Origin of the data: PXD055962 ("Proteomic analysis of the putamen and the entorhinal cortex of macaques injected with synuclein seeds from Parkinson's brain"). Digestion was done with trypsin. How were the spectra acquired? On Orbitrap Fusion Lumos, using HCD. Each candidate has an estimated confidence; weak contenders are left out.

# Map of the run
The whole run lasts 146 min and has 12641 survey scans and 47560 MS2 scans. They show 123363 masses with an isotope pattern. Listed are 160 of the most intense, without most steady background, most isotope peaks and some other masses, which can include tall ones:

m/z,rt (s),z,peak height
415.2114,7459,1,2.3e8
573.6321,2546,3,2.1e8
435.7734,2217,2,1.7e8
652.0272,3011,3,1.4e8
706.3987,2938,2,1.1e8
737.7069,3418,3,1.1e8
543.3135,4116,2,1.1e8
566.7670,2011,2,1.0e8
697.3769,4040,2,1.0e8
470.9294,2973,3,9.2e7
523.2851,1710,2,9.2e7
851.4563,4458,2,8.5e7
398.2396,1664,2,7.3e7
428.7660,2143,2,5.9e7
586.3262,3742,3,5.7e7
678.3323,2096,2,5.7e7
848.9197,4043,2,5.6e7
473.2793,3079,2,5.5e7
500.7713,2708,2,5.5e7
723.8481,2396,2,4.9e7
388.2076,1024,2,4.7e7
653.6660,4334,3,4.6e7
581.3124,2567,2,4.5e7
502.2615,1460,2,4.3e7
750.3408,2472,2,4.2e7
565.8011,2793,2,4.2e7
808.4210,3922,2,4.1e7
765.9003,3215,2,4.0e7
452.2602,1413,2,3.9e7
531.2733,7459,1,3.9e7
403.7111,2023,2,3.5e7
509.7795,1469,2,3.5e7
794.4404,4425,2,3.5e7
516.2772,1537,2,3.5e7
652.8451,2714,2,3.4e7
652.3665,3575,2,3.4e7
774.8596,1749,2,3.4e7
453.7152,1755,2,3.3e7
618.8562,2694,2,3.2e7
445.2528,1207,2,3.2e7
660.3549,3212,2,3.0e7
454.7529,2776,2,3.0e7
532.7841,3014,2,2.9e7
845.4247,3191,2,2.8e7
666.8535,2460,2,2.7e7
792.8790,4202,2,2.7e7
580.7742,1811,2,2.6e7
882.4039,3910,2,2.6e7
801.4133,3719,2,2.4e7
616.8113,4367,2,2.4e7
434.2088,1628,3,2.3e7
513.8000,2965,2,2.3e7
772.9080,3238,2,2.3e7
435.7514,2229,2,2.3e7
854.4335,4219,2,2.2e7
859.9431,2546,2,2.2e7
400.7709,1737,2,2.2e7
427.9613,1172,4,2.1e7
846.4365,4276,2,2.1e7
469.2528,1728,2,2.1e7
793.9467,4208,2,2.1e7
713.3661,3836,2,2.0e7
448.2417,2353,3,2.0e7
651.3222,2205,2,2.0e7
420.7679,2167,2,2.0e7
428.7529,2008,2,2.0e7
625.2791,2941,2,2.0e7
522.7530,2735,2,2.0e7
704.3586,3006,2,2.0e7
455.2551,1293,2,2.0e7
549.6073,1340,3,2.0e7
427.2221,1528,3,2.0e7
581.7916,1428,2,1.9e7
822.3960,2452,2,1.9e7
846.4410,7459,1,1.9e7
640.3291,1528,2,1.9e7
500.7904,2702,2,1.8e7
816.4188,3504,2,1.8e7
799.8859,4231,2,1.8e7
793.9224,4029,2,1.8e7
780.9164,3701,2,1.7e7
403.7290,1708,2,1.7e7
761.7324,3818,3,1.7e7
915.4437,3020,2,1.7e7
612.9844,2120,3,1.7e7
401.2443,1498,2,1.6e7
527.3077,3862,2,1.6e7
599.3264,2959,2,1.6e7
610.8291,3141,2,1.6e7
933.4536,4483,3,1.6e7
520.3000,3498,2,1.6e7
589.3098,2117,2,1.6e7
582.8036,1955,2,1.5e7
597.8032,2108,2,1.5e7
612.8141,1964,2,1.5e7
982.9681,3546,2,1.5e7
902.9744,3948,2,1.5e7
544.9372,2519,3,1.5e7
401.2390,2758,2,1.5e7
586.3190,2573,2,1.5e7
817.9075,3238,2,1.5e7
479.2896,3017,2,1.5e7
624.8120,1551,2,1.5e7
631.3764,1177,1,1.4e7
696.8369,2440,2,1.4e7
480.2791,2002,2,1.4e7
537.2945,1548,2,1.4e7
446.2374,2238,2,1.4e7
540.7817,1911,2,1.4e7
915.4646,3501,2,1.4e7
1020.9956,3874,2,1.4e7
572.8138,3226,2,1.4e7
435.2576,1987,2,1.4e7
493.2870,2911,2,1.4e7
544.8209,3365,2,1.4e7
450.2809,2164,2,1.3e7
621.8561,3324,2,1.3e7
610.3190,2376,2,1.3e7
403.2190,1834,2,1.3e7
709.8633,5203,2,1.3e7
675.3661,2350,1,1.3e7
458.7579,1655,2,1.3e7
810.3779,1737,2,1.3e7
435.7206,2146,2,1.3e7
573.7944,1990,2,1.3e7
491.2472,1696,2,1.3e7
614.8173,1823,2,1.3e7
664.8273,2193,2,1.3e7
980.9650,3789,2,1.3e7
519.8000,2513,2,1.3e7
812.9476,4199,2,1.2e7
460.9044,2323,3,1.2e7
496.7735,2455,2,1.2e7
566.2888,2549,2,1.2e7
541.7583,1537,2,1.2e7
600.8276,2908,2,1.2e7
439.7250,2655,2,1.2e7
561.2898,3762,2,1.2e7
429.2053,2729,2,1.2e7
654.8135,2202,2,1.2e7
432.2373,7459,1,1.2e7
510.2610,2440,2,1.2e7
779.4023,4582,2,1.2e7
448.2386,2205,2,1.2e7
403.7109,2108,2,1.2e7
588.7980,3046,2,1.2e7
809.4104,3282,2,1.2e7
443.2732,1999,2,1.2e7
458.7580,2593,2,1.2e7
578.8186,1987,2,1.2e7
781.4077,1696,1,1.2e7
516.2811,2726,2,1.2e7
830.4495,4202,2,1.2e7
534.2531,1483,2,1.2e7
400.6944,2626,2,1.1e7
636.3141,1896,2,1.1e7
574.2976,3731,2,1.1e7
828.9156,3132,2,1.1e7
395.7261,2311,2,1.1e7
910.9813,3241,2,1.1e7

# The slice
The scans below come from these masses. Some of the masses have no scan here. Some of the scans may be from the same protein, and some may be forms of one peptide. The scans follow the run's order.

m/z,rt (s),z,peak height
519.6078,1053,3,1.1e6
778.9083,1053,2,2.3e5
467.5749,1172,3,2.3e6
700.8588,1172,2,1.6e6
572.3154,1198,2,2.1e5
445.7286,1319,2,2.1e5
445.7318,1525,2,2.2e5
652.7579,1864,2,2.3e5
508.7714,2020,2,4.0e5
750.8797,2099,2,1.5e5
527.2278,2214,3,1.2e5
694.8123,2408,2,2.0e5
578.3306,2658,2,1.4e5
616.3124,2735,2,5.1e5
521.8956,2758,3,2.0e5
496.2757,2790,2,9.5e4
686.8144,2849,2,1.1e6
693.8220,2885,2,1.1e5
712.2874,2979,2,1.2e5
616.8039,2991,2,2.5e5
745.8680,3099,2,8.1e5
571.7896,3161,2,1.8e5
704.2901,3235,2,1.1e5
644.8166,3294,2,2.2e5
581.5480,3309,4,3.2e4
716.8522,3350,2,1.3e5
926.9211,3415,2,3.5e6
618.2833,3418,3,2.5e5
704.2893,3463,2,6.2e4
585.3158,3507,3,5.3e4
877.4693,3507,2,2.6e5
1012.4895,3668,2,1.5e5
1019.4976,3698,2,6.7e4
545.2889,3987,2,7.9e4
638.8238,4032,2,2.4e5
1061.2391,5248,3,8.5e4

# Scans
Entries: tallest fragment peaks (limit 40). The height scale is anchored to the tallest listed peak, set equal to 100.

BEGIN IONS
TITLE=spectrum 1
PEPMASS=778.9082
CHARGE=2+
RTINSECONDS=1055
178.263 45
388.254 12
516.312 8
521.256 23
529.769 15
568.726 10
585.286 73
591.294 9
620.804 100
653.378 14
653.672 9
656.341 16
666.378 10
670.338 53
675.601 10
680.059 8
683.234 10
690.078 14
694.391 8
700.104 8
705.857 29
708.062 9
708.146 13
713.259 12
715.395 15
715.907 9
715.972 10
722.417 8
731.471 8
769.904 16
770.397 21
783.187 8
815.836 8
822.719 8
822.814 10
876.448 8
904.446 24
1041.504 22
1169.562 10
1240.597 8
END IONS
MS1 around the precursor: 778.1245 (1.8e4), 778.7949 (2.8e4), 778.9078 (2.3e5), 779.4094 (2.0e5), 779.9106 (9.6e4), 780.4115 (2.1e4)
Plausible peptides:
  RGSNTTSSLHQAVAK (90%)
Source protein: Cytochrome b-c1 complex subunit 2, mitochondrial (UQCRC2, A0A096NHA5, Papio anubis)
Peak identities:
y4	388.254
y5 +Q	516.312
y6 +H	653.378
b9	904.446
b10 +H	1041.504
b10++	521.256
b11 +Q	1169.562
b11++	585.286
b12 +A	1240.597
b12++	620.804
b13++ +V	670.338
b14++ +A	705.857
a9	876.448
parent-H2O++	769.904
parent-NH3++	770.397

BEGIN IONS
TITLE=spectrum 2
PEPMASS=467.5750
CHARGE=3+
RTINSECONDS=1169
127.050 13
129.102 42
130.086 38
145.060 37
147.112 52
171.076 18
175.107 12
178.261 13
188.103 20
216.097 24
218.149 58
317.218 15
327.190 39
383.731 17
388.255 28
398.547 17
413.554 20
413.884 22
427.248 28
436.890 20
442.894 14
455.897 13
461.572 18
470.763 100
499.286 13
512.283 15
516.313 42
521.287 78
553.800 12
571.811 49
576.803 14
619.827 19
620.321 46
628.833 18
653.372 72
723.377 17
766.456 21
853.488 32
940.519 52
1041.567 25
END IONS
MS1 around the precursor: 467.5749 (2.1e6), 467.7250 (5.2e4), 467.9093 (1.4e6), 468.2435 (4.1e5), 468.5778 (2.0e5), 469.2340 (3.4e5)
Compared with scan 1, this peptide measures about 156.10 Da lighter. Shared peaks include scan 1's y4, y5 and y6.
Plausible peptides:
  GSNTTSSLHQAVAK (99%)
Source protein: Cytochrome b-c1 complex subunit 2, mitochondrial (UQCRC2, A0A096NHA5, Papio anubis)
Peak identities:
y1 +K	147.112
y2 +A	218.149
y3 +V	317.218
y4 +A	388.255
y5 +Q	516.313
y6 +H	653.372
y6++	327.190
y7 +L	766.456
y7++	383.731
y8 +S	853.488
y8++	427.248
y9 +S	940.519
y9++	470.763
y10 +T	1041.567
y10++	521.287
y11++ +T	571.811
y12++ +N	628.833
b2 +GS	145.060
y1-H2O	129.102
y1-NH3	130.086
y5-NH3	499.286
y10-H2O++	512.283
y12-H2O++	619.827
y12-NH3++	620.321
b2-H2O	127.050
parent-H2O+++	461.572
int. NT-CO	188.103
int. NT	216.097

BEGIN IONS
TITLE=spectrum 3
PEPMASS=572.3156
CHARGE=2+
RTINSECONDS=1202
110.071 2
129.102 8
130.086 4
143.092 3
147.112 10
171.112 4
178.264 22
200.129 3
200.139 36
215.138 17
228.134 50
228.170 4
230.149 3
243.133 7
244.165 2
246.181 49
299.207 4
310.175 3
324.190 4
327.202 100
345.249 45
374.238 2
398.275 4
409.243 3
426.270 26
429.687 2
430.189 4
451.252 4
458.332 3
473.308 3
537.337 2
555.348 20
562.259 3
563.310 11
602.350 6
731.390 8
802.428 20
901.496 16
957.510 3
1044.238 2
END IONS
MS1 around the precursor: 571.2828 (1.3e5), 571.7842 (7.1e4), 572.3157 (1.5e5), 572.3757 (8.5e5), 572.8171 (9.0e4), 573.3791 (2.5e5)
Plausible peptides:
  EIVAEETKPK (99%)
Source protein: A kinase-anchoring proteins AKAP-5 and AKAP-12 calmodulin (CaM)-binding domain-containing protein (A0A8I5MYZ9, Papio anubis)
Peak identities:
y1 +K	147.112
y2 +P	244.165
y4 +TK	473.308
y5 +E	602.350
y6 +E	731.390
y7 +A	802.428
y8 +V	901.496
y8++	451.252
b2 +EI	243.133
y1-H2O	129.102
y1-NH3	130.086
b3-H2O	324.190
a2	215.138
parent-H2O++	563.310
int. TKP	327.202

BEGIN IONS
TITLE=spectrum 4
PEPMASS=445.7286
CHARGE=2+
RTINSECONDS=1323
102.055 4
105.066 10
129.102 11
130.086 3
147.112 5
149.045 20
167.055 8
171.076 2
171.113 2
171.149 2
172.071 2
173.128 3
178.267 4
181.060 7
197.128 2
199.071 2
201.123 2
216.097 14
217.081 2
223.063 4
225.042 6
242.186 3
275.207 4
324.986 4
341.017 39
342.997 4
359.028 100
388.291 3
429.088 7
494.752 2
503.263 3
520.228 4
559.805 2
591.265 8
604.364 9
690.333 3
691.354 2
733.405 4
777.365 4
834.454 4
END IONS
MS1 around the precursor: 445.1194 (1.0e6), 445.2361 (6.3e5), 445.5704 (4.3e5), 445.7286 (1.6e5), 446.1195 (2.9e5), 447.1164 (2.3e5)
Plausible peptides:
  TVVQGC[Carbamidomethyl]AR (90%)
Source protein: Arf-GAP with SH3 domain, ANK repeat and PH domain-containing protein 3 (ASAP3, A0A096NWB0, Papio anubis)
Peak identities:
y5	591.265
y6 +V	690.333
b2 +TV	201.123
a2	173.128

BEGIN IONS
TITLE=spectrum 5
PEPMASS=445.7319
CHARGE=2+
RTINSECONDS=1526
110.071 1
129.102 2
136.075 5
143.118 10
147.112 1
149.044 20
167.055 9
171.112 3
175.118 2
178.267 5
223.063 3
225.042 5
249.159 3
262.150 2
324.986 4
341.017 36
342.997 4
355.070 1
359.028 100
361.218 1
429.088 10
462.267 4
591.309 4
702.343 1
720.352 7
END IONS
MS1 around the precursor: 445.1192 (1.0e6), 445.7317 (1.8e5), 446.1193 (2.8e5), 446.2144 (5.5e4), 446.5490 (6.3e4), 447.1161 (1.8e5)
Plausible peptides:
  GLEETVSR (90%)
Source protein: Kinesin-like protein (KIF5C, A0A2I3MTQ7, Papio anubis)
Peak identities:
y1 +R	175.118
y2 +S	262.150
y3 +V	361.218
y4 +T	462.267
y5 +E	591.309
y6 +E	720.352
b2 +GL	171.112
y6-H2O	702.343
a2	143.118

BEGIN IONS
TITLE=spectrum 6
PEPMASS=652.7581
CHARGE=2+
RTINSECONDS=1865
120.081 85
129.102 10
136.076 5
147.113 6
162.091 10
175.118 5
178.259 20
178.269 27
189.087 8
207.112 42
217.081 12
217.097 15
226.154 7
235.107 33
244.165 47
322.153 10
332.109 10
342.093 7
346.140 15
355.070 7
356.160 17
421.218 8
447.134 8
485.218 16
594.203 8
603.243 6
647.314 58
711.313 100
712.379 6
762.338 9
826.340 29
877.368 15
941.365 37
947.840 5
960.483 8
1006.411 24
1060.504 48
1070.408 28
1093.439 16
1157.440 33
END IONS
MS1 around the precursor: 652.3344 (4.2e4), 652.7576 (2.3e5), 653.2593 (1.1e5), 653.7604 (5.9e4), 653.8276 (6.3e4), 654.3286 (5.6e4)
Plausible peptides:
  FSEDDPEYM[Oxidation]R (99%)
Source protein: Adducin 2 (ADD2, A0A096N0H9, Papio anubis)
Peak identities:
y1 +R	175.118
y2 +M[Oxidation]	322.153
y3 +Y	485.218
y5 +PE	711.313
y5++	356.160
y6 +D	826.340
y7 +D	941.365
y8 +E	1070.408
y9 +S	1157.440
b2 +FS	235.107
b5 +EDD	594.203
y3-CH4SO	421.218
y5-CH4SO	647.314
y6-CH4SO	762.338
y7-CH4SO	877.368
y8-CH4SO	1006.411
y9-CH4SO	1093.439
b2-H2O	217.097
b3-H2O	346.140
a2	207.112
int. SE-CO	189.087
int. SE	217.081
int. SED	332.109
int. SEDD	447.134
immonium F	120.081
immonium Y	136.076

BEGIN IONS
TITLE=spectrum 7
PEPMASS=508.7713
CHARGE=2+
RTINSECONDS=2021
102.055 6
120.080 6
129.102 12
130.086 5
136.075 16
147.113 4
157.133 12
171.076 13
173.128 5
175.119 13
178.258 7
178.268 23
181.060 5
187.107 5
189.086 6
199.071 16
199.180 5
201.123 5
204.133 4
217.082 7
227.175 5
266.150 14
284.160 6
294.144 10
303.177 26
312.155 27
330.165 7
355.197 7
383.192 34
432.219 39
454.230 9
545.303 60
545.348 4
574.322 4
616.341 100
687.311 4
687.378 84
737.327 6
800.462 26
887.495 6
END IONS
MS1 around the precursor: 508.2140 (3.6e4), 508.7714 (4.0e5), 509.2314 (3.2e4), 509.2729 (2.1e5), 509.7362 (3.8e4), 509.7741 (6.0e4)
Plausible peptides:
  ESLAAIEQR (99%)
Source protein: Sodium channel protein (SCN2A, A0A096MV77, Papio anubis)
Peak identities:
y1 +R	175.119
y2 +Q	303.177
y3 +E	432.219
y4 +I	545.303
y5 +A	616.341
y6 +A	687.378
y7 +L	800.462
y8 +S	887.495
b2 +ES	217.082
b3 +L	330.165
b2-H2O	199.071
b3-H2O	312.155
b4-H2O	383.192
b5-H2O	454.230
a1	102.055
a2	189.086
int. SL-CO	173.128
int. SL	201.123

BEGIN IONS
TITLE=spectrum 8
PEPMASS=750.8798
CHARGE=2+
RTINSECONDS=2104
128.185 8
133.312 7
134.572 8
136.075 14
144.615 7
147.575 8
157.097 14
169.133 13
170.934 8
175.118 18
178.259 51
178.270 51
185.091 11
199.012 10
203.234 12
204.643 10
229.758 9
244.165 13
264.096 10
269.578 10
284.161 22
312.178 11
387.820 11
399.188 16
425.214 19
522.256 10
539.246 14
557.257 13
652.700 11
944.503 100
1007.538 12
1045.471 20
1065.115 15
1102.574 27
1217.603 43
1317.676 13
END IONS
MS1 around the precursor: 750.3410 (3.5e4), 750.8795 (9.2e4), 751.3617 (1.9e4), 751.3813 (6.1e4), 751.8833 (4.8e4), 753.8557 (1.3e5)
Plausible peptides:
  SPVN[Deamidated]GTPSSQLSTPK (90%)
Source protein: Doublecortin domain-containing protein (A0A2I3NF72, Papio anubis)
Peak identities:
y2 +PK	244.165
y9	944.503
y11 +GT	1102.574
y12 +N[Deamidated]	1217.603
b2 +SP	185.091
b3 +V	284.161
b4 +N[Deamidated]	399.188
b6 +GT	557.257
b6-H2O	539.246
a2	157.097

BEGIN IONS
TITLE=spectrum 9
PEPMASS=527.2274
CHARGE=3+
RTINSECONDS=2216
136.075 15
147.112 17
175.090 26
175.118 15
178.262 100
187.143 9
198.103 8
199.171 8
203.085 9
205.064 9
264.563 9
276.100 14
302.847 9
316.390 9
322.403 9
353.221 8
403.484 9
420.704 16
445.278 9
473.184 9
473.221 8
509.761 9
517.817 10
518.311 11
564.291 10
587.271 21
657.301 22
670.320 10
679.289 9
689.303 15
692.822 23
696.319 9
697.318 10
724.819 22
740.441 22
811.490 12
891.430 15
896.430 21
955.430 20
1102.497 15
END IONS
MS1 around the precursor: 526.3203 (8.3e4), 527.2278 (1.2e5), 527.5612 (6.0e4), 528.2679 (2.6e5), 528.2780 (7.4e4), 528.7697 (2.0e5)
Plausible peptides:
  MAGM[Oxidation]AFDFENM[Oxidation]KR (99%)
Source protein: Rab GDP dissociation inhibitor (GDI1, A0A2I3M2R1, Papio anubis)
Peak identities:
y1 +R	175.118
y4 +NM[Oxidation]K	564.291
y6++ +FE	420.704
y7 +D	955.430
y8 +F	1102.497
y9++ +A	587.271
y11++ +GM[Oxidation]	689.303
y12++ +A	724.819
b2 +MA	203.085
y7-CH4SO	891.430
y11-CH4SO++	657.301
y12-CH4SO++	692.822
a2	175.090
int. AGM[Oxidation]	276.100

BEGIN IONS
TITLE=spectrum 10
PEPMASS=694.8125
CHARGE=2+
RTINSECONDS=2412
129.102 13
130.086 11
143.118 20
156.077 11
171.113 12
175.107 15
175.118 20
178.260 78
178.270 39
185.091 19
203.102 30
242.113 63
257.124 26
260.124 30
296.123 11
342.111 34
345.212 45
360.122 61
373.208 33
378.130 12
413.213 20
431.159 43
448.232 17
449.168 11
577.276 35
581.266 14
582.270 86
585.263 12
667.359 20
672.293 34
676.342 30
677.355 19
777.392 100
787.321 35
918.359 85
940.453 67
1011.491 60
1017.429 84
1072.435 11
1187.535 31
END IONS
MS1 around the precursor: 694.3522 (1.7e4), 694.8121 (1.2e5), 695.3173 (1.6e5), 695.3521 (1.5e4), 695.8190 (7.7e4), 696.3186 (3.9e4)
Plausible peptides:
  ETM[Oxidation]AYTVEC[Carbamidomethyl]LR (99%)
Source protein: Cytochrome b-c1 complex subunit 2, mitochondrial (UQCRC2, A0A096NHA5, Papio anubis)
Peak identities:
y1 +R	175.118
y3 +C[Carbamidomethyl]L	448.232
y4 +E	577.276
y5 +V	676.342
y6 +T	777.392
y7 +Y	940.453
y8 +A	1011.491
b3 +ETM[Oxidation]	378.130
b4 +A	449.168
b3-H2O	360.122
b4-H2O	431.159
a2	203.102

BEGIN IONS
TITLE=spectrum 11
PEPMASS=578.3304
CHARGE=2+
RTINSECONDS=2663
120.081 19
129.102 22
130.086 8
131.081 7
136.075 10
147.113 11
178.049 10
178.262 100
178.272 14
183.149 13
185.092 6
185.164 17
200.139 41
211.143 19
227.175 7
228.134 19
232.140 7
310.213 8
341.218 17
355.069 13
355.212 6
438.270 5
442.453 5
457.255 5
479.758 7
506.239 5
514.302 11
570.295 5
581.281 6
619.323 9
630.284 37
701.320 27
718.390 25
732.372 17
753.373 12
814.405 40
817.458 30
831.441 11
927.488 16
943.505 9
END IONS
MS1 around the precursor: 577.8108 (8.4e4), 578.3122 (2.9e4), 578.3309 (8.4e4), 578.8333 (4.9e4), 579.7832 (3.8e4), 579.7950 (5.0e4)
Plausible peptides:
  GAPLVVIC[Propionamide]QGK (70%)
Source protein: Dihydropyrimidinase like 3 (DPYSL3, A0A2I3LF07, Papio anubis), if the peptide is right
Peak identities:
y1 +K	147.113
y4 +C[Propionamide]QG	506.239
y5 +I	619.323
y6 +V	718.390
y7 +V	817.458
y9++ +PL	514.302
b5	438.270
y1-H2O	129.102
y1-NH3	130.086

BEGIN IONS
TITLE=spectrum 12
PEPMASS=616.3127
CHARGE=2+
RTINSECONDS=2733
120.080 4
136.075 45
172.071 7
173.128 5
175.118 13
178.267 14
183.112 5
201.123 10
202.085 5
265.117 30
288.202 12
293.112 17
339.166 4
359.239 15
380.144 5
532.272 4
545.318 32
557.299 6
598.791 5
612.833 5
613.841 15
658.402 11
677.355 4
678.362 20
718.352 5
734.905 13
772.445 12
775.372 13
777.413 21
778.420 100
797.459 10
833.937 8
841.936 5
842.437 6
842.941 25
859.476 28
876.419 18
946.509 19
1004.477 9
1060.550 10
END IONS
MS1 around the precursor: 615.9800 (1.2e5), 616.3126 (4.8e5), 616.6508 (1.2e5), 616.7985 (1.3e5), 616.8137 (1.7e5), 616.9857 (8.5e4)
Plausible peptides:
  GNNSSNIWALR (99%)
Source protein: Adducin 2 (ADD2, A0A096N0H9, Papio anubis)
Peak identities:
y1 +R	175.118
y2 +L	288.202
y3 +A	359.239
y4 +W	545.318
y5 +I	658.402
y6 +N	772.445
y7 +S	859.476
y8 +S	946.509
y9 +N	1060.550
b2 +GN	172.071

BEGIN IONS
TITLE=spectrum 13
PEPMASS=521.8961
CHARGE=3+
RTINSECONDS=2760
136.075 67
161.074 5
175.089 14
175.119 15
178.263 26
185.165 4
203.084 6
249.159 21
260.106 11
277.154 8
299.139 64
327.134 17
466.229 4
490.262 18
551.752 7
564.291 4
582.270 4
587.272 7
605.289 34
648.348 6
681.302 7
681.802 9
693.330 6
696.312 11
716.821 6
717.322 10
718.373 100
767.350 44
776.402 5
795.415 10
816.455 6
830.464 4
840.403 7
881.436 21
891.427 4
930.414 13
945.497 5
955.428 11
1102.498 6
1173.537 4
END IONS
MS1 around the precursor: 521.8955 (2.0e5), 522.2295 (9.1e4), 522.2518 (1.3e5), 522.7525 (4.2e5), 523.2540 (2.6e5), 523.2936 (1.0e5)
Compared with scan 9, this peptide measures about 15.99 Da lighter. The peaks in common include that scan's b2, y1, y4, y7, y8 and y9++. Shifted by that mass, divided by the ion's charge: that scan's y11++ to 681.302, y12++ to 716.821.
Plausible peptides:
  MAGMAFDFENM[Oxidation]KR (99%)
Source protein: Rab GDP dissociation inhibitor (GDI1, A0A2I3M2R1, Papio anubis)
Peak identities:
y1 +R	175.119
y4 +NM[Oxidation]K	564.291
y5 +E	693.330
y6 +F	840.403
y7 +D	955.428
y8 +F	1102.498
y8++	551.752
y9 +A	1173.537
y9++	587.272
y11++ +GM	681.302
y12++ +A	716.821
b2 +MA	203.084
b3 +G	260.106
y6-CH4SO	776.402
y7-CH4SO	891.427
a2	175.089
y11++ isotope	681.802
y12++ isotope	717.322
Likely also present: YYLDSLDR, charge 2, m/z 522.75; its peaks: b2 327.134, y4 490.262, y5 605.289, y6 718.373, y7 881.436

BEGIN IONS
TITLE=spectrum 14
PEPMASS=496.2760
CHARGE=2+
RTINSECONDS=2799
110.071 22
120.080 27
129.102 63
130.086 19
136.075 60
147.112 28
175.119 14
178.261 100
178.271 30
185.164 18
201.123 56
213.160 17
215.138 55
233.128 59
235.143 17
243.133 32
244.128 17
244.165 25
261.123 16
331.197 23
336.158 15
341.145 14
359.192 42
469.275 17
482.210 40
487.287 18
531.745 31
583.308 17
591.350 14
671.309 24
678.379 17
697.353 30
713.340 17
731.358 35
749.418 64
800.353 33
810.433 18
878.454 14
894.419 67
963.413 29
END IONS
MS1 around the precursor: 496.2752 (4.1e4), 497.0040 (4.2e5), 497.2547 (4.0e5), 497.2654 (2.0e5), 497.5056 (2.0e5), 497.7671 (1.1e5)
Plausible peptides:
  LEASLFSPK (99%)
Source protein: Serine--tRNA ligase, cytoplasmic (SARS1, A0A2I3MLZ3, Papio anubis)
Peak identities:
y1 +K	147.112
y2 +P	244.165
y3 +S	331.197
y5 +LF	591.350
y6 +S	678.379
y7 +A	749.418
y8 +E	878.454
b2 +LE	243.133
y1-H2O	129.102
y1-NH3	130.086
a2	215.138
immonium F	120.080
Likely also present: DIKPENLLVYEHQDGSK, charge 4, m/z 497.00; its peaks: b5 583.308, y6 671.309, b6 697.353, y7 800.353, b7 810.433, y8 963.413

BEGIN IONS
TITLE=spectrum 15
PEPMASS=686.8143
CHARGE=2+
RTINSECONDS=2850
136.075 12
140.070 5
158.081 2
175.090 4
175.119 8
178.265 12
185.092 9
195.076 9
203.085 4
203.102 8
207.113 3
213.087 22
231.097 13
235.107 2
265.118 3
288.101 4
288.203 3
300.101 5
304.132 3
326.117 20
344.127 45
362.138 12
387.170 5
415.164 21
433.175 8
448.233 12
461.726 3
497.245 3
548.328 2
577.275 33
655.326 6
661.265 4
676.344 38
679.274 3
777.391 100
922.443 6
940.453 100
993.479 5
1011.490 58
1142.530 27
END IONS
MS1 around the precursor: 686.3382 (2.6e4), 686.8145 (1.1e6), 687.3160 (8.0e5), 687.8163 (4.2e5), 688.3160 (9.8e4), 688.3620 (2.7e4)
Relative to scan 10, the neutral mass is about 16.00 Da lighter. Recurring here: that scan's y1, y3, y4, y5, y6, y7 and y8. Moved by the same mass: that scan's b3 to 362.138, b4 to 433.175.
Plausible peptides:
  ETMAYTVEC[Carbamidomethyl]LR (99%)
Source protein: Cytochrome b-c1 complex subunit 2, mitochondrial (UQCRC2, A0A096NHA5, Papio anubis)
Peak identities:
y1 +R	175.119
y2 +L	288.203
y3 +C[Carbamidomethyl]	448.233
y4 +E	577.275
y5 +V	676.344
y6 +T	777.391
y7 +Y	940.453
y8 +A	1011.490
y9 +M	1142.530
b2 +ET	231.097
b3 +M	362.138
b4 +A	433.175
y7-H2O	922.443
y7-H2O++	461.726
y8-H2O	993.479
y8-H2O++	497.245
b2-H2O	213.087
b3-H2O	344.127
b4-H2O	415.164
b6-H2O	679.274
a2	203.102
int. MA-CO	175.090
int. MA	203.085
int. AY-CO	207.113
int. AY	235.107
int. YT	265.118
int. TMA	304.132
immonium Y	136.075

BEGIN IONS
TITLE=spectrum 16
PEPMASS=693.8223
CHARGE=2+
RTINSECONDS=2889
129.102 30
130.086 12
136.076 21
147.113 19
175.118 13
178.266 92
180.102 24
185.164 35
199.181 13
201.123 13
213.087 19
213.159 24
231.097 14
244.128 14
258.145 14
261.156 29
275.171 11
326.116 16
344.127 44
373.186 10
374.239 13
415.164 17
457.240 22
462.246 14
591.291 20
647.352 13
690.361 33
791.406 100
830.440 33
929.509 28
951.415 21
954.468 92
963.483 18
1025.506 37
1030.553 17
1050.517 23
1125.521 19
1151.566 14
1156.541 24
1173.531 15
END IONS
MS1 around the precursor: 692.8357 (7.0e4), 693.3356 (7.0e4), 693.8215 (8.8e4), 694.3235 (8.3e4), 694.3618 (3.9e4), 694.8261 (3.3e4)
Relative to scan 15, the neutral mass is about 14.02 Da heavier. The peaks in common include that scan's b2 and y1. Moved by the same mass: that scan's y3 to 462.246, y4 to 591.291, y5 to 690.361, y6 to 791.406, y7 to 954.468.
Plausible peptides:
  ETMAYTVEC[Propionamide]LR (75%)
Source protein: Cytochrome b-c1 complex subunit 2, mitochondrial (UQCRC2, A0A096NHA5, Papio anubis), if the peptide is right
Peak identities:
y1 +R	175.118
y3 +C[Propionamide]L	462.246
y4 +E	591.291
y5 +V	690.361
y6 +T	791.406
y7 +Y	954.468
y8 +A	1025.506
y9 +M	1156.541
b2 +ET	231.097
b2-H2O	213.087
b3-H2O	344.127
b4-H2O	415.164
int. TV	201.123
immonium Y	136.076

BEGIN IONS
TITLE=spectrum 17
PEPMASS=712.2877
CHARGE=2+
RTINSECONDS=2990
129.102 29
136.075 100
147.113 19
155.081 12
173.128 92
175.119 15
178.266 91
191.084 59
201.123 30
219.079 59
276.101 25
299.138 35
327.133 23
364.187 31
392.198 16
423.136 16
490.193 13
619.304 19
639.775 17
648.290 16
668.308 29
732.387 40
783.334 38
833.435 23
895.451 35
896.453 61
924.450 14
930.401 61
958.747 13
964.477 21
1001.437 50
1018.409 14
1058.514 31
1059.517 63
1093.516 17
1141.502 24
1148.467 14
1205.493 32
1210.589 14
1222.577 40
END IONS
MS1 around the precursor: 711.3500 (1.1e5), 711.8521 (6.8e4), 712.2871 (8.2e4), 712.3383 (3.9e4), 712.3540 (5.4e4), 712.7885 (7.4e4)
Plausible peptides:
  M[Oxidation]AGM[Oxidation]AFDFENMK (99%)
Source protein: Rab GDP dissociation inhibitor (GDI1, A0A2I3M2R1, Papio anubis)
Peak identities:
y1 +K	147.113
y3 +NM	392.198
y5 +FE	668.308
y6 +D	783.334
y7 +F	930.401
y8 +A	1001.437
y9 +M[Oxidation]	1148.467
y10 +G	1205.493
b2 +M[Oxidation]A	219.079
b3 +G	276.101
b4 +M[Oxidation]	423.136
y1-H2O	129.102
y10-CH4SO	1141.502
b2-CH4SO	155.081
a2	191.084

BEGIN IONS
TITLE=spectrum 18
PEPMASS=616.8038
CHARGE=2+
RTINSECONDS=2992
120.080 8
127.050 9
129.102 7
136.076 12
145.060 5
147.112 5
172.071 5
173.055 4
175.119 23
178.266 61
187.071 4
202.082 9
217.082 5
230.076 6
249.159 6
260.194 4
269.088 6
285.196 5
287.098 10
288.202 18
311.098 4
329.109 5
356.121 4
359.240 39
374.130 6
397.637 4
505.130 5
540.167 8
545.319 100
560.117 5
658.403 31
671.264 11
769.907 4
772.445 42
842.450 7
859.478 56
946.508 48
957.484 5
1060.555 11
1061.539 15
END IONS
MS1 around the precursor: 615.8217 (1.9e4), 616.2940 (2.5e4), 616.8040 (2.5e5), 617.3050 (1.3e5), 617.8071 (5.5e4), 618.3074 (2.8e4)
Compared with scan 12, the neutral mass is about 0.98 Da heavier. The peaks in common include that scan's y1, y2, y3, y4, y5, y6, y7 and y8. Shifted by that mass: that scan's y9 to 1061.539.
Plausible peptides:
  GNN[Deamidated]SSNIWALR (55%)
  GN[Deamidated]NSSNIWALR (45%)
Positional isomers that this scan does not fully resolve.
Source protein: Adducin 2 (ADD2, A0A096N0H9, Papio anubis)
Peak identities for the leading candidate:
y1 +R	175.119
y2 +L	288.202
y3 +A	359.240
y4 +W	545.319
y5 +I	658.403
y6 +N	772.445
y7 +S	859.478
y8 +S	946.508
y9 +N[Deamidated]	1061.539
b2 +GN	172.071
b3 +N[Deamidated]	287.098
b4 +S	374.130
y7-NH3	842.450
b3-H2O	269.088
b4-H2O	356.121
b7-NH3	671.264
int. SN	202.082
int. NN[Deamidated]	230.076

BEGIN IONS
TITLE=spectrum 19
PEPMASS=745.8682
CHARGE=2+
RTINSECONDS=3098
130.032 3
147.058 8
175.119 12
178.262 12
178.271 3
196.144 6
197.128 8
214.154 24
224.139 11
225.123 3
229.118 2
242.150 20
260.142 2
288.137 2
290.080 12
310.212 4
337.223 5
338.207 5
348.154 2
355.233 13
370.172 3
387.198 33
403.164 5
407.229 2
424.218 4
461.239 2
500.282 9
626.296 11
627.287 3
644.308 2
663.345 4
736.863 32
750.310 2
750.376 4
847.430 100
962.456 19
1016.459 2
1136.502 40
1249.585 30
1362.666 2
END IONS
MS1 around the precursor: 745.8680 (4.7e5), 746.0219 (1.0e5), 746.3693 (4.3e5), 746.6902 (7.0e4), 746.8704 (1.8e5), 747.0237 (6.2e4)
Plausible peptides:
  QLIC[Propionamide]DPSYIPDR (90%)
Source protein: Rab GDP dissociation inhibitor (GDI1, A0A2I3M2R1, Papio anubis)
Peak identities:
y1 +R	175.119
y3 +PD	387.198
y4 +I	500.282
y5 +Y	663.345
y6 +S	750.376
y7 +P	847.430
y7++	424.218
y8 +D	962.456
y9 +C[Propionamide]	1136.502
y10 +I	1249.585
y11 +L	1362.666
b2 +QL	242.150
b3 +I	355.233
b5 +C[Propionamide]D	644.308
y3-NH3	370.172
b2-H2O	224.139
b2-NH3	225.123
b3-H2O	337.223
b3-NH3	338.207
b5-H2O	626.296
a2	214.154
parent-H2O++	736.863
int. IC[Propionamide]-CO	260.142
int. IC[Propionamide]	288.137
int. C[Propionamide]D	290.080
int. PSY	348.154
int. IC[Propionamide]D	403.164
int. PSYI	461.239

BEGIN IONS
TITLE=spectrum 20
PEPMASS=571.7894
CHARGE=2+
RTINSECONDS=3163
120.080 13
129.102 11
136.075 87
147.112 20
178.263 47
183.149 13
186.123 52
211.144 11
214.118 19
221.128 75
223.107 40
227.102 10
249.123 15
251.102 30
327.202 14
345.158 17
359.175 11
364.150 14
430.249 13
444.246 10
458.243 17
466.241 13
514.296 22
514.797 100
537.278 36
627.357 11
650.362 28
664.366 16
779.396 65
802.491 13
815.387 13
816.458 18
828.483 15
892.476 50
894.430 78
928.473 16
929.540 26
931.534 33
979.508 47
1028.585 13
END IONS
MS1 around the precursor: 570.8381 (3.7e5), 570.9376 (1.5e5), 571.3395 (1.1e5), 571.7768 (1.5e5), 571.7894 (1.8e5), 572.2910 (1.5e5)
Plausible peptides:
  YSIDQEFLK (99%)
Source protein: Neurolysin, mitochondrial (NLN, A0A8I5NWA4, Papio anubis)
Peak identities:
y1 +K	147.112
y5	664.366
y6 +D	779.396
y7 +I	892.476
y8 +S	979.508
b2 +YS	251.102
y1-H2O	129.102
a2	223.107
immonium F	120.080
immonium Y	136.075
Likely also present: TFDEIASGFR, charge 2, m/z 571.78; its peaks: b2 249.123, b3 364.150, y4 466.241, y5 537.278, y6 650.362, y8 894.430

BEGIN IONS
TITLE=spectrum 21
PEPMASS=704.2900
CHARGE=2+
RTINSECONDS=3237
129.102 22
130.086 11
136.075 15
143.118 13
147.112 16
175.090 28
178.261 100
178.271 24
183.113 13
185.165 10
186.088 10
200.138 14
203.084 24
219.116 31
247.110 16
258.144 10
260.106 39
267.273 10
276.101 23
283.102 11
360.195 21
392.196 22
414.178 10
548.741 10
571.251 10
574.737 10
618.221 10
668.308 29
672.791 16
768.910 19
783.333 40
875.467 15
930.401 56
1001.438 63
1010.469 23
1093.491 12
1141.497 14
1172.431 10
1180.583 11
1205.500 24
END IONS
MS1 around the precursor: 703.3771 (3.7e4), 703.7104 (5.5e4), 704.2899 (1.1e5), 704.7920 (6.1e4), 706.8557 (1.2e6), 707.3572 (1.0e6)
Against scan 17, the neutral mass is about 16.00 Da lighter. The peaks in common include scan 17's y1, y3, y5, y6, y7, y8 and y10. Moved by the same mass: that scan's b2 to 203.084, b3 to 260.106.
Plausible peptides:
  MAGM[Oxidation]AFDFENMK (99%)
Source protein: Rab GDP dissociation inhibitor (GDI1, A0A2I3M2R1, Papio anubis)
Peak identities:
y1 +K	147.112
y3 +NM	392.196
y5 +FE	668.308
y6 +D	783.333
y7 +F	930.401
y8 +A	1001.438
y9++ +M[Oxidation]	574.737
y10 +G	1205.500
b2 +MA	203.084
b3 +G	260.106
y1-H2O	129.102
y1-NH3	130.086
y10-CH4SO	1141.497
b5-CH4SO	414.178
a2	175.090
int. AGM[Oxidation]	276.101

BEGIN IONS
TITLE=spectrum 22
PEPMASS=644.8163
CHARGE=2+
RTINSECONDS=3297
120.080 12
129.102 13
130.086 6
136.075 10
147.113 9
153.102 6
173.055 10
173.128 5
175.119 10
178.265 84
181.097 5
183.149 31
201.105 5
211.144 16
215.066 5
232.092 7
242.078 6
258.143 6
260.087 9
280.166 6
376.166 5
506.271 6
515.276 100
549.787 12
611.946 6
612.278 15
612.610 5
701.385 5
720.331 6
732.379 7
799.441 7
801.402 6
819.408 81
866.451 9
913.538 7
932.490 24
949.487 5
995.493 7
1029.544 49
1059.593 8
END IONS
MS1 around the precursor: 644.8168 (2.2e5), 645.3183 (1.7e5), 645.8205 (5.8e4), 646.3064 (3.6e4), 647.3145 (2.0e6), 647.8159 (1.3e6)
Plausible peptides:
  DGSPISDDLLEK (99%)
Source protein: Neurolysin, mitochondrial (NLN, A0A8I5NWA4, Papio anubis)
Peak identities:
y1 +K	147.113
y6	732.379
y7 +S	819.408
y8 +I	932.490
y9 +P	1029.544
y9++	515.276
b2 +DG	173.055
b3 +S	260.087
y1-H2O	129.102
y1-NH3	130.086
y2-H2O	258.143
y7-H2O	801.402
y9-H2O++	506.271
y10-H2O++	549.787
b3-H2O	242.078
a3	232.092
int. PI-CO	183.149
int. PI	211.144

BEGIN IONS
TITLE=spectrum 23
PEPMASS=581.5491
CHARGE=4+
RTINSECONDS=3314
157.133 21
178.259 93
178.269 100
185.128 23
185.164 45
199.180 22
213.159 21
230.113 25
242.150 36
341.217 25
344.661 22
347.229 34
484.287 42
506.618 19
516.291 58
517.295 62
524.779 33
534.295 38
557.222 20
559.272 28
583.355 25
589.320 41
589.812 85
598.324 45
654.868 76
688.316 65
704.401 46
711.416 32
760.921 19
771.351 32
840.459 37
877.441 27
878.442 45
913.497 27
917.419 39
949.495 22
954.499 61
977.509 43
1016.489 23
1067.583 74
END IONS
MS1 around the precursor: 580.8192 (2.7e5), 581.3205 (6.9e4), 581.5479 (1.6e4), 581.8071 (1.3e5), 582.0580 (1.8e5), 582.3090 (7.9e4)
Plausible peptides: no peptide assigned

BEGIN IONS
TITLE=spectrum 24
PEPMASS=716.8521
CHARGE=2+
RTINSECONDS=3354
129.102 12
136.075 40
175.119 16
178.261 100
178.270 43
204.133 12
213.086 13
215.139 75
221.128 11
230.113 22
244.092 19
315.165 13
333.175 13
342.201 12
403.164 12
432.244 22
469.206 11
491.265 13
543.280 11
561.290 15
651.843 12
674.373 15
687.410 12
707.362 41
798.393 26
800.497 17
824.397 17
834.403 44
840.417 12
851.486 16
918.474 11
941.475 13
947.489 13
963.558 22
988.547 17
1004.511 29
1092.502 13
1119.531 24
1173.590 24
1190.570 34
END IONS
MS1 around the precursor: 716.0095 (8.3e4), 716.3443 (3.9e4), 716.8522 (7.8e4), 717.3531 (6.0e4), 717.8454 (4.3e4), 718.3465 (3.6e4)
Plausible peptides:
  EIADGLC[Carbamidomethyl]LEVEGK (99%)
Source protein: Translationally-controlled tumor protein (TPT1, A0A2I3MAA1, Papio anubis)
Peak identities:
y2 +GK	204.133
y3 +E	333.175
y4 +V	432.244
y5 +E	561.290
y6 +L	674.373
y7 +C[Carbamidomethyl]	834.403
y8 +L	947.489
y9 +G	1004.511
y10 +D	1119.531
y11 +A	1190.570
y1-H2O	129.102
y3-H2O	315.165
y5-H2O	543.280
a2	215.139
int. ADG	244.092
int. LEV	342.201
int. C[Carbamidomethyl]LE	403.164

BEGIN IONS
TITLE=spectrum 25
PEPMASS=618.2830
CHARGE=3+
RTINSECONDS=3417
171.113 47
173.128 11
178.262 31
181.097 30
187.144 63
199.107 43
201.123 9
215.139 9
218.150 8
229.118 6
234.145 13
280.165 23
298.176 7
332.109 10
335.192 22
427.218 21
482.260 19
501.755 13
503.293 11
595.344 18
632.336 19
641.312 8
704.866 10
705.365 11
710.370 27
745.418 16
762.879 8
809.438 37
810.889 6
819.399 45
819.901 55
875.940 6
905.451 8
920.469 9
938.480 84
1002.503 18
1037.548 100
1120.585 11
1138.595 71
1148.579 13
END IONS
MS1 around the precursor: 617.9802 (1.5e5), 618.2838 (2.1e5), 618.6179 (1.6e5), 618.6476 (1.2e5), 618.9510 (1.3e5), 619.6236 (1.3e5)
Plausible peptides:
  TDDYLDQPC[Carbamidomethyl]LETINR (90%)
Source protein: Rab GDP dissociation inhibitor (GDI1, A0A2I3M2R1, Papio anubis)
Peak identities:
y4	503.293
y5 +E	632.336
y6 +L	745.418
y7 +C[Carbamidomethyl]	905.451
y8 +P	1002.503
y8++	501.755
b3 +TDD	332.109

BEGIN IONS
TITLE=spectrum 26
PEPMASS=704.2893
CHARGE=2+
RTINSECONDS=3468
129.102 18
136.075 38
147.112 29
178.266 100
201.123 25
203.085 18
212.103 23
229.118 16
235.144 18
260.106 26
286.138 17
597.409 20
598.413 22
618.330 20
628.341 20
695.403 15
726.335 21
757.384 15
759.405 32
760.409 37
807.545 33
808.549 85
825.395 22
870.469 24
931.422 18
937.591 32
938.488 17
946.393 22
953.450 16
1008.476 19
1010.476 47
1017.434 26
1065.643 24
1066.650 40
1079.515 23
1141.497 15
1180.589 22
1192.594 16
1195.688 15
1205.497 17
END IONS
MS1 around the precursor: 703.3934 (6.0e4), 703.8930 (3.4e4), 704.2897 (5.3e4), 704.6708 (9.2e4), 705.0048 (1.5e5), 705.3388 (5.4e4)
The same precursor as scan 21, but 4 min later. A modification may sit on another residue here, which would move the fragments between the two sites. The peaks in common include scan 21's b2, b3, y1 and y10.
Plausible peptides:
  MAGMAFDFENM[Oxidation]K (90%)
Source protein: Rab GDP dissociation inhibitor (GDI1, A0A2I3M2R1, Papio anubis)
Peak identities:
y1 +K	147.112
y7	946.393
y8 +A	1017.434
y10 +GM	1205.497
b2 +MA	203.085
b3 +G	260.106
y1-H2O	129.102
y10-CH4SO	1141.497

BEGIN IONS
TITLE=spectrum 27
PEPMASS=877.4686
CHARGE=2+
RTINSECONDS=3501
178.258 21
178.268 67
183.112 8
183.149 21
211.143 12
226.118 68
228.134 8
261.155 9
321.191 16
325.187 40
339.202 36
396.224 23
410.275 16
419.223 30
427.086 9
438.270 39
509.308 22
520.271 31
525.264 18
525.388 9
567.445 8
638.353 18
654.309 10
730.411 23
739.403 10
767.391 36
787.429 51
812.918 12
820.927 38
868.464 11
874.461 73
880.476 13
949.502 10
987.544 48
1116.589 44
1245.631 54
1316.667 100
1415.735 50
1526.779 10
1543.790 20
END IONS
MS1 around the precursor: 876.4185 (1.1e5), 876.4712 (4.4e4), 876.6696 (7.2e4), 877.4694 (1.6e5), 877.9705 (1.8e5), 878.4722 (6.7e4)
Plausible peptides:
  LPQVAEEISGPLTSANK (99%)
Source protein: Flotillin (FLOT1, A0A2I3LK29, Papio anubis)
Peak identities:
y2 +NK	261.155
y4 +SA	419.223
y5 +T	520.271
y7 +PL	730.411
y8 +G	787.429
y9 +S	874.461
y10 +I	987.544
y11 +E	1116.589
y12 +E	1245.631
y13 +A	1316.667
y14 +V	1415.735
y15 +Q	1543.790
y16++ +P	820.927
b2 +LP	211.143
b3 +Q	339.202
b4 +V	438.270
b5 +A	509.308
b6 +E	638.353
b7 +E	767.391
b8 +I	880.476
y15-NH3	1526.779
b3-H2O	321.191
b9-H2O	949.502
a2	183.149
a4	410.275
parent-H2O++	868.464
int. PQ	226.118
int. QV	228.134
int. PQV	325.187
int. PQVA	396.224
int. PQVAE	525.264
int. PQVAEE	654.309

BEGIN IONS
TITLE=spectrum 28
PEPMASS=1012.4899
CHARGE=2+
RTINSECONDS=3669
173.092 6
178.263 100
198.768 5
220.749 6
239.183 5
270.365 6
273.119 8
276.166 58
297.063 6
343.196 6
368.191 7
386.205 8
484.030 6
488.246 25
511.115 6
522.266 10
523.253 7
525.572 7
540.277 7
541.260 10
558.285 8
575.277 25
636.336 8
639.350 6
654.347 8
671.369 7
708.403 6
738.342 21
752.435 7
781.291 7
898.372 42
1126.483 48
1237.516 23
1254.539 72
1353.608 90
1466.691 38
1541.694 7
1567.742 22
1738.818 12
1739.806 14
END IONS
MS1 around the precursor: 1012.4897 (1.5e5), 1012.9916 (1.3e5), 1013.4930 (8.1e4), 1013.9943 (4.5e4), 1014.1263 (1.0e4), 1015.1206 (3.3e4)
Plausible peptides:
  TAIGNTLVQDIC[Carbamidomethyl]YSPDTR (99%)
Source protein: Phenazine biosynthesis-like domain-containing protein (PBLD, A0A096P534, Papio anubis)
Peak identities:
y2 +TR	276.166
y4 +PD	488.246
y5 +S	575.277
y6 +Y	738.342
y7 +C[Carbamidomethyl]	898.372
y9 +DI	1126.483
y10 +Q	1254.539
y11 +V	1353.608
y12 +L	1466.691
y13 +T	1567.742
y15 +GN	1738.818
b2 +TA	173.092
b4 +IG	343.196
b6 +NT	558.285
b7 +L	671.369
y10-NH3	1237.516
b6-H2O	540.277
b6-NH3	541.260
b7-NH3	654.347
b8-H2O	752.435
int. GNT	273.119
int. IGNT	386.205

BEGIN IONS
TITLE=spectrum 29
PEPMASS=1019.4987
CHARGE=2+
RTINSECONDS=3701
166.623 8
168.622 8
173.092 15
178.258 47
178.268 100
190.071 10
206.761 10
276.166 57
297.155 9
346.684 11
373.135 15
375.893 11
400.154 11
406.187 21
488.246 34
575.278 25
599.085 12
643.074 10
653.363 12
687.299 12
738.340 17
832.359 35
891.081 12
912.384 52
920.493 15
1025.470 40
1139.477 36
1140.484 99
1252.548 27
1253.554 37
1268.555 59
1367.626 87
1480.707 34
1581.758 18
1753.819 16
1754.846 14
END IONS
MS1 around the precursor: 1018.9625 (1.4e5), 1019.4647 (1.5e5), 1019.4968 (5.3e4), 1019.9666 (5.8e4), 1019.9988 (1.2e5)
Relative to scan 28, the neutral mass is about 14.02 Da heavier. Recurring here: scan 28's b2, y2, y4, y5 and y6. Shifted by that mass: that scan's y7 to 912.384, y10 to 1268.555, y11 to 1367.626, y12 to 1480.707, y13 to 1581.758.
Plausible peptides:
  TAIGNTLVQDIC[Propionamide]YSPDTR (90%)
Source protein: Phenazine biosynthesis-like domain-containing protein (PBLD, A0A096P534, Papio anubis)
Peak identities:
y2 +TR	276.166
y4 +PD	488.246
y5 +S	575.278
y6 +Y	738.340
y7 +C[Propionamide]	912.384
y8 +I	1025.470
y10 +QD	1268.555
y11 +V	1367.626
y12 +L	1480.707
y13 +T	1581.758
b2 +TA	173.092
b7-H2O	653.363

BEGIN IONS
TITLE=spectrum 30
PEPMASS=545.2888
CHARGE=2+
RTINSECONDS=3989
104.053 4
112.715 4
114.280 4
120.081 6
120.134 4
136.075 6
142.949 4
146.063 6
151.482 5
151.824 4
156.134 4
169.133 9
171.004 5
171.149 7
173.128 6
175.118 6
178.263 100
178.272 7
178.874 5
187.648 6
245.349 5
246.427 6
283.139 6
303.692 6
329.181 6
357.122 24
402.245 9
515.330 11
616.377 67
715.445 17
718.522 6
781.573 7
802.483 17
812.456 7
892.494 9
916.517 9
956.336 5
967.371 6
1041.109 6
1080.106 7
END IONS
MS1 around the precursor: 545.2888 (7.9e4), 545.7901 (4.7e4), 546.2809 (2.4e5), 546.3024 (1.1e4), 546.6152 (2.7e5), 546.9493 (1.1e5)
Plausible peptides:
  [Acetyl]-MNSVTLNLR (99%)
Source protein: Acyl-coenzyme A thioesterase 13 (A0A096N647, Papio anubis)
Peak identities:
y1 +R	175.118
y3 +NL	402.245
y4 +L	515.330
y5 +T	616.377
y6 +V	715.445
y7 +S	802.483
y8 +N	916.517
b3-H2O	357.122
a1	146.063
int. TLN	329.181
immonium M	104.053

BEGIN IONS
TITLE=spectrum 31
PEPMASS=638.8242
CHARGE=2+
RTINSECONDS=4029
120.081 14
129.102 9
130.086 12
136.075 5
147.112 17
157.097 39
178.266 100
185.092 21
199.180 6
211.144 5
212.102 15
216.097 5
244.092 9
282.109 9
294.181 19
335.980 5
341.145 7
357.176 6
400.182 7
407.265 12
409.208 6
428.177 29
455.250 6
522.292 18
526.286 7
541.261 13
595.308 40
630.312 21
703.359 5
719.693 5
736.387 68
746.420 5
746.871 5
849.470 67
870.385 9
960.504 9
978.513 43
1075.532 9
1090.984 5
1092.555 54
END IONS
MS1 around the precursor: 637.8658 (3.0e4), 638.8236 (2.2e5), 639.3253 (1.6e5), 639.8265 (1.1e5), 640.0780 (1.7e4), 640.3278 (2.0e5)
Plausible peptides:
  SPNELVDDLFK (99%)
Source protein: NSFL1 cofactor p47 (NSFL1C, A0A2I3N819, Papio anubis)
Peak identities:
y1 +K	147.112
y2 +F	294.181
y3 +L	407.265
y4 +D	522.292
y6 +VD	736.387
y7 +L	849.470
y8 +E	978.513
y9 +N	1092.555
y10++ +P	595.308
b2 +SP	185.092
b4 +NE	428.177
b5 +L	541.261
b8 +VDD	870.385
y1-H2O	129.102
y1-NH3	130.086
y8-H2O	960.504
y9-NH3	1075.532
b3-NH3	282.109
a2	157.097
a4	400.182
parent-NH3++	630.312
int. PN	212.102
int. NE-CO	216.097
int. NE	244.092
int. PNE	341.145
int. NEL	357.176
immonium F	120.081

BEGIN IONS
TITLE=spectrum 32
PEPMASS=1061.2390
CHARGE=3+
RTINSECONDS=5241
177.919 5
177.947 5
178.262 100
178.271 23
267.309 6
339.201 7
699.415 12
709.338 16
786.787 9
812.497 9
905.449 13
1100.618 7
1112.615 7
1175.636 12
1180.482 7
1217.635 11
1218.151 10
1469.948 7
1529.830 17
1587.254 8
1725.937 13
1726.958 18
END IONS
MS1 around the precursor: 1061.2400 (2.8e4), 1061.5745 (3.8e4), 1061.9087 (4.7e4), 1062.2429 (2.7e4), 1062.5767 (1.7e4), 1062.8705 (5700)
Plausible peptides:
  AAPAPAAVVPPTGPGMAPVPTGVFTDIPISNIR (60%)
Source protein: Acetyltransferase component of pyruvate dehydrogenase complex (DLAT, A0A096N7S5, Papio anubis), if the peptide is right
Peak identities:
y6	699.415
y7 +I	812.497
y10 +FTD	1175.636
y14	1529.830
y16 +PV	1725.937
y24++	1217.635
b13	1100.618
int. PAAV	339.201

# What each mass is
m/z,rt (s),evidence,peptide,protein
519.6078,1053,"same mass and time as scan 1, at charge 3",RGSNTTSSLHQAVAK,UQCRC2
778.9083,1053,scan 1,RGSNTTSSLHQAVAK,UQCRC2
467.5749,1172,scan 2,GSNTTSSLHQAVAK,UQCRC2
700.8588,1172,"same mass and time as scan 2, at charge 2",GSNTTSSLHQAVAK,UQCRC2
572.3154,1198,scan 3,EIVAEETKPK,A kinase-anchoring proteins AKAP-5 and AKAP-12 calmodulin (CaM)-binding domain-containing protein (A0A8I5MYZ9)
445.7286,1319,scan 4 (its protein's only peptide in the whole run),TVVQGC[Carbamidomethyl]AR,ASAP3 (rests on one peptide)
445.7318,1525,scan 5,GLEETVSR,KIF5C
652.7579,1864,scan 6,FSEDDPEYM[Oxidation]R,ADD2
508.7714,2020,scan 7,ESLAAIEQR,SCN2A
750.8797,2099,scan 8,SPVN[Deamidated]GTPSSQLSTPK,Doublecortin domain-containing protein (A0A2I3NF72)
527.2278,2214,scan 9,MAGM[Oxidation]AFDFENM[Oxidation]KR,GDI1
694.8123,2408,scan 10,ETM[Oxidation]AYTVEC[Carbamidomethyl]LR,UQCRC2
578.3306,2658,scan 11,GAPLVVIC[Propionamide]QGK (uncertain),"DPYSL3, if the peptide is right"
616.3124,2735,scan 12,GNNSSNIWALR,ADD2
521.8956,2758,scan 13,MAGMAFDFENM[Oxidation]KR,GDI1
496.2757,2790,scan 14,LEASLFSPK,SARS1
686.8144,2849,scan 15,ETMAYTVEC[Carbamidomethyl]LR,UQCRC2
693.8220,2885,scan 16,ETMAYTVEC[Propionamide]LR (uncertain),"UQCRC2, if the peptide is right"
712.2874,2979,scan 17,M[Oxidation]AGM[Oxidation]AFDFENMK,GDI1
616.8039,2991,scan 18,GNN[Deamidated]SSNIWALR (site uncertain),ADD2
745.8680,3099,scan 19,QLIC[Propionamide]DPSYIPDR,GDI1
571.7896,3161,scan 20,YSIDQEFLK,NLN
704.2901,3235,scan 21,MAGM[Oxidation]AFDFENMK,GDI1
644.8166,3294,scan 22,DGSPISDDLLEK,NLN
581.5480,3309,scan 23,not assigned,-
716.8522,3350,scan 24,EIADGLC[Carbamidomethyl]LEVEGK,TPT1
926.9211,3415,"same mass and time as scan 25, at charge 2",TDDYLDQPC[Carbamidomethyl]LETINR,GDI1
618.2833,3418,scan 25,TDDYLDQPC[Carbamidomethyl]LETINR,GDI1
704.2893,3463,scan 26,MAGMAFDFENM[Oxidation]K,GDI1
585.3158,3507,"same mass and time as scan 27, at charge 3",LPQVAEEISGPLTSANK,FLOT1
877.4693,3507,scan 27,LPQVAEEISGPLTSANK,FLOT1
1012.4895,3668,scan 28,TAIGNTLVQDIC[Carbamidomethyl]YSPDTR,PBLD
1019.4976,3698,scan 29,TAIGNTLVQDIC[Propionamide]YSPDTR,PBLD
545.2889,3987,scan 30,[Acetyl]-MNSVTLNLR,Acyl-coenzyme A thioesterase 13 (A0A096N647)
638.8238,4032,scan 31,SPNELVDDLFK,NSFL1C
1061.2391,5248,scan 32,AAPAPAAVVPPTGPGMAPVPTGVFTDIPISNIR (uncertain),"DLAT, if the peptide is right"

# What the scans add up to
- Scans 1, 2, 10 and 15: 3 peptides of Cytochrome b-c1 complex subunit 2, mitochondrial (UQCRC2, A0A096NHA5, Papio anubis). These scans cover residues 117-127 and 301-315 of its 453 residues. Scan 16 may belong here too.
- Scans 6, 12 and 18: 2 peptides of Adducin 2 (ADD2, A0A096N0H9, Papio anubis). These scans cover residues 24-33 and 78-88 of its 726 residues.
- Scans 9, 13, 17, 19, 21, 25 and 26: 4 peptides of Rab GDP dissociation inhibitor (GDI1, A0A2I3M2R1, Papio anubis). These scans cover residues 194-208, 279-290 and 454-466 of its 477 residues.
- Scans 20 and 22: 2 peptides of Neurolysin, mitochondrial (NLN, A0A8I5NWA4, Papio anubis). These scans cover residues 397-405 and 575-586 of its 728 residues.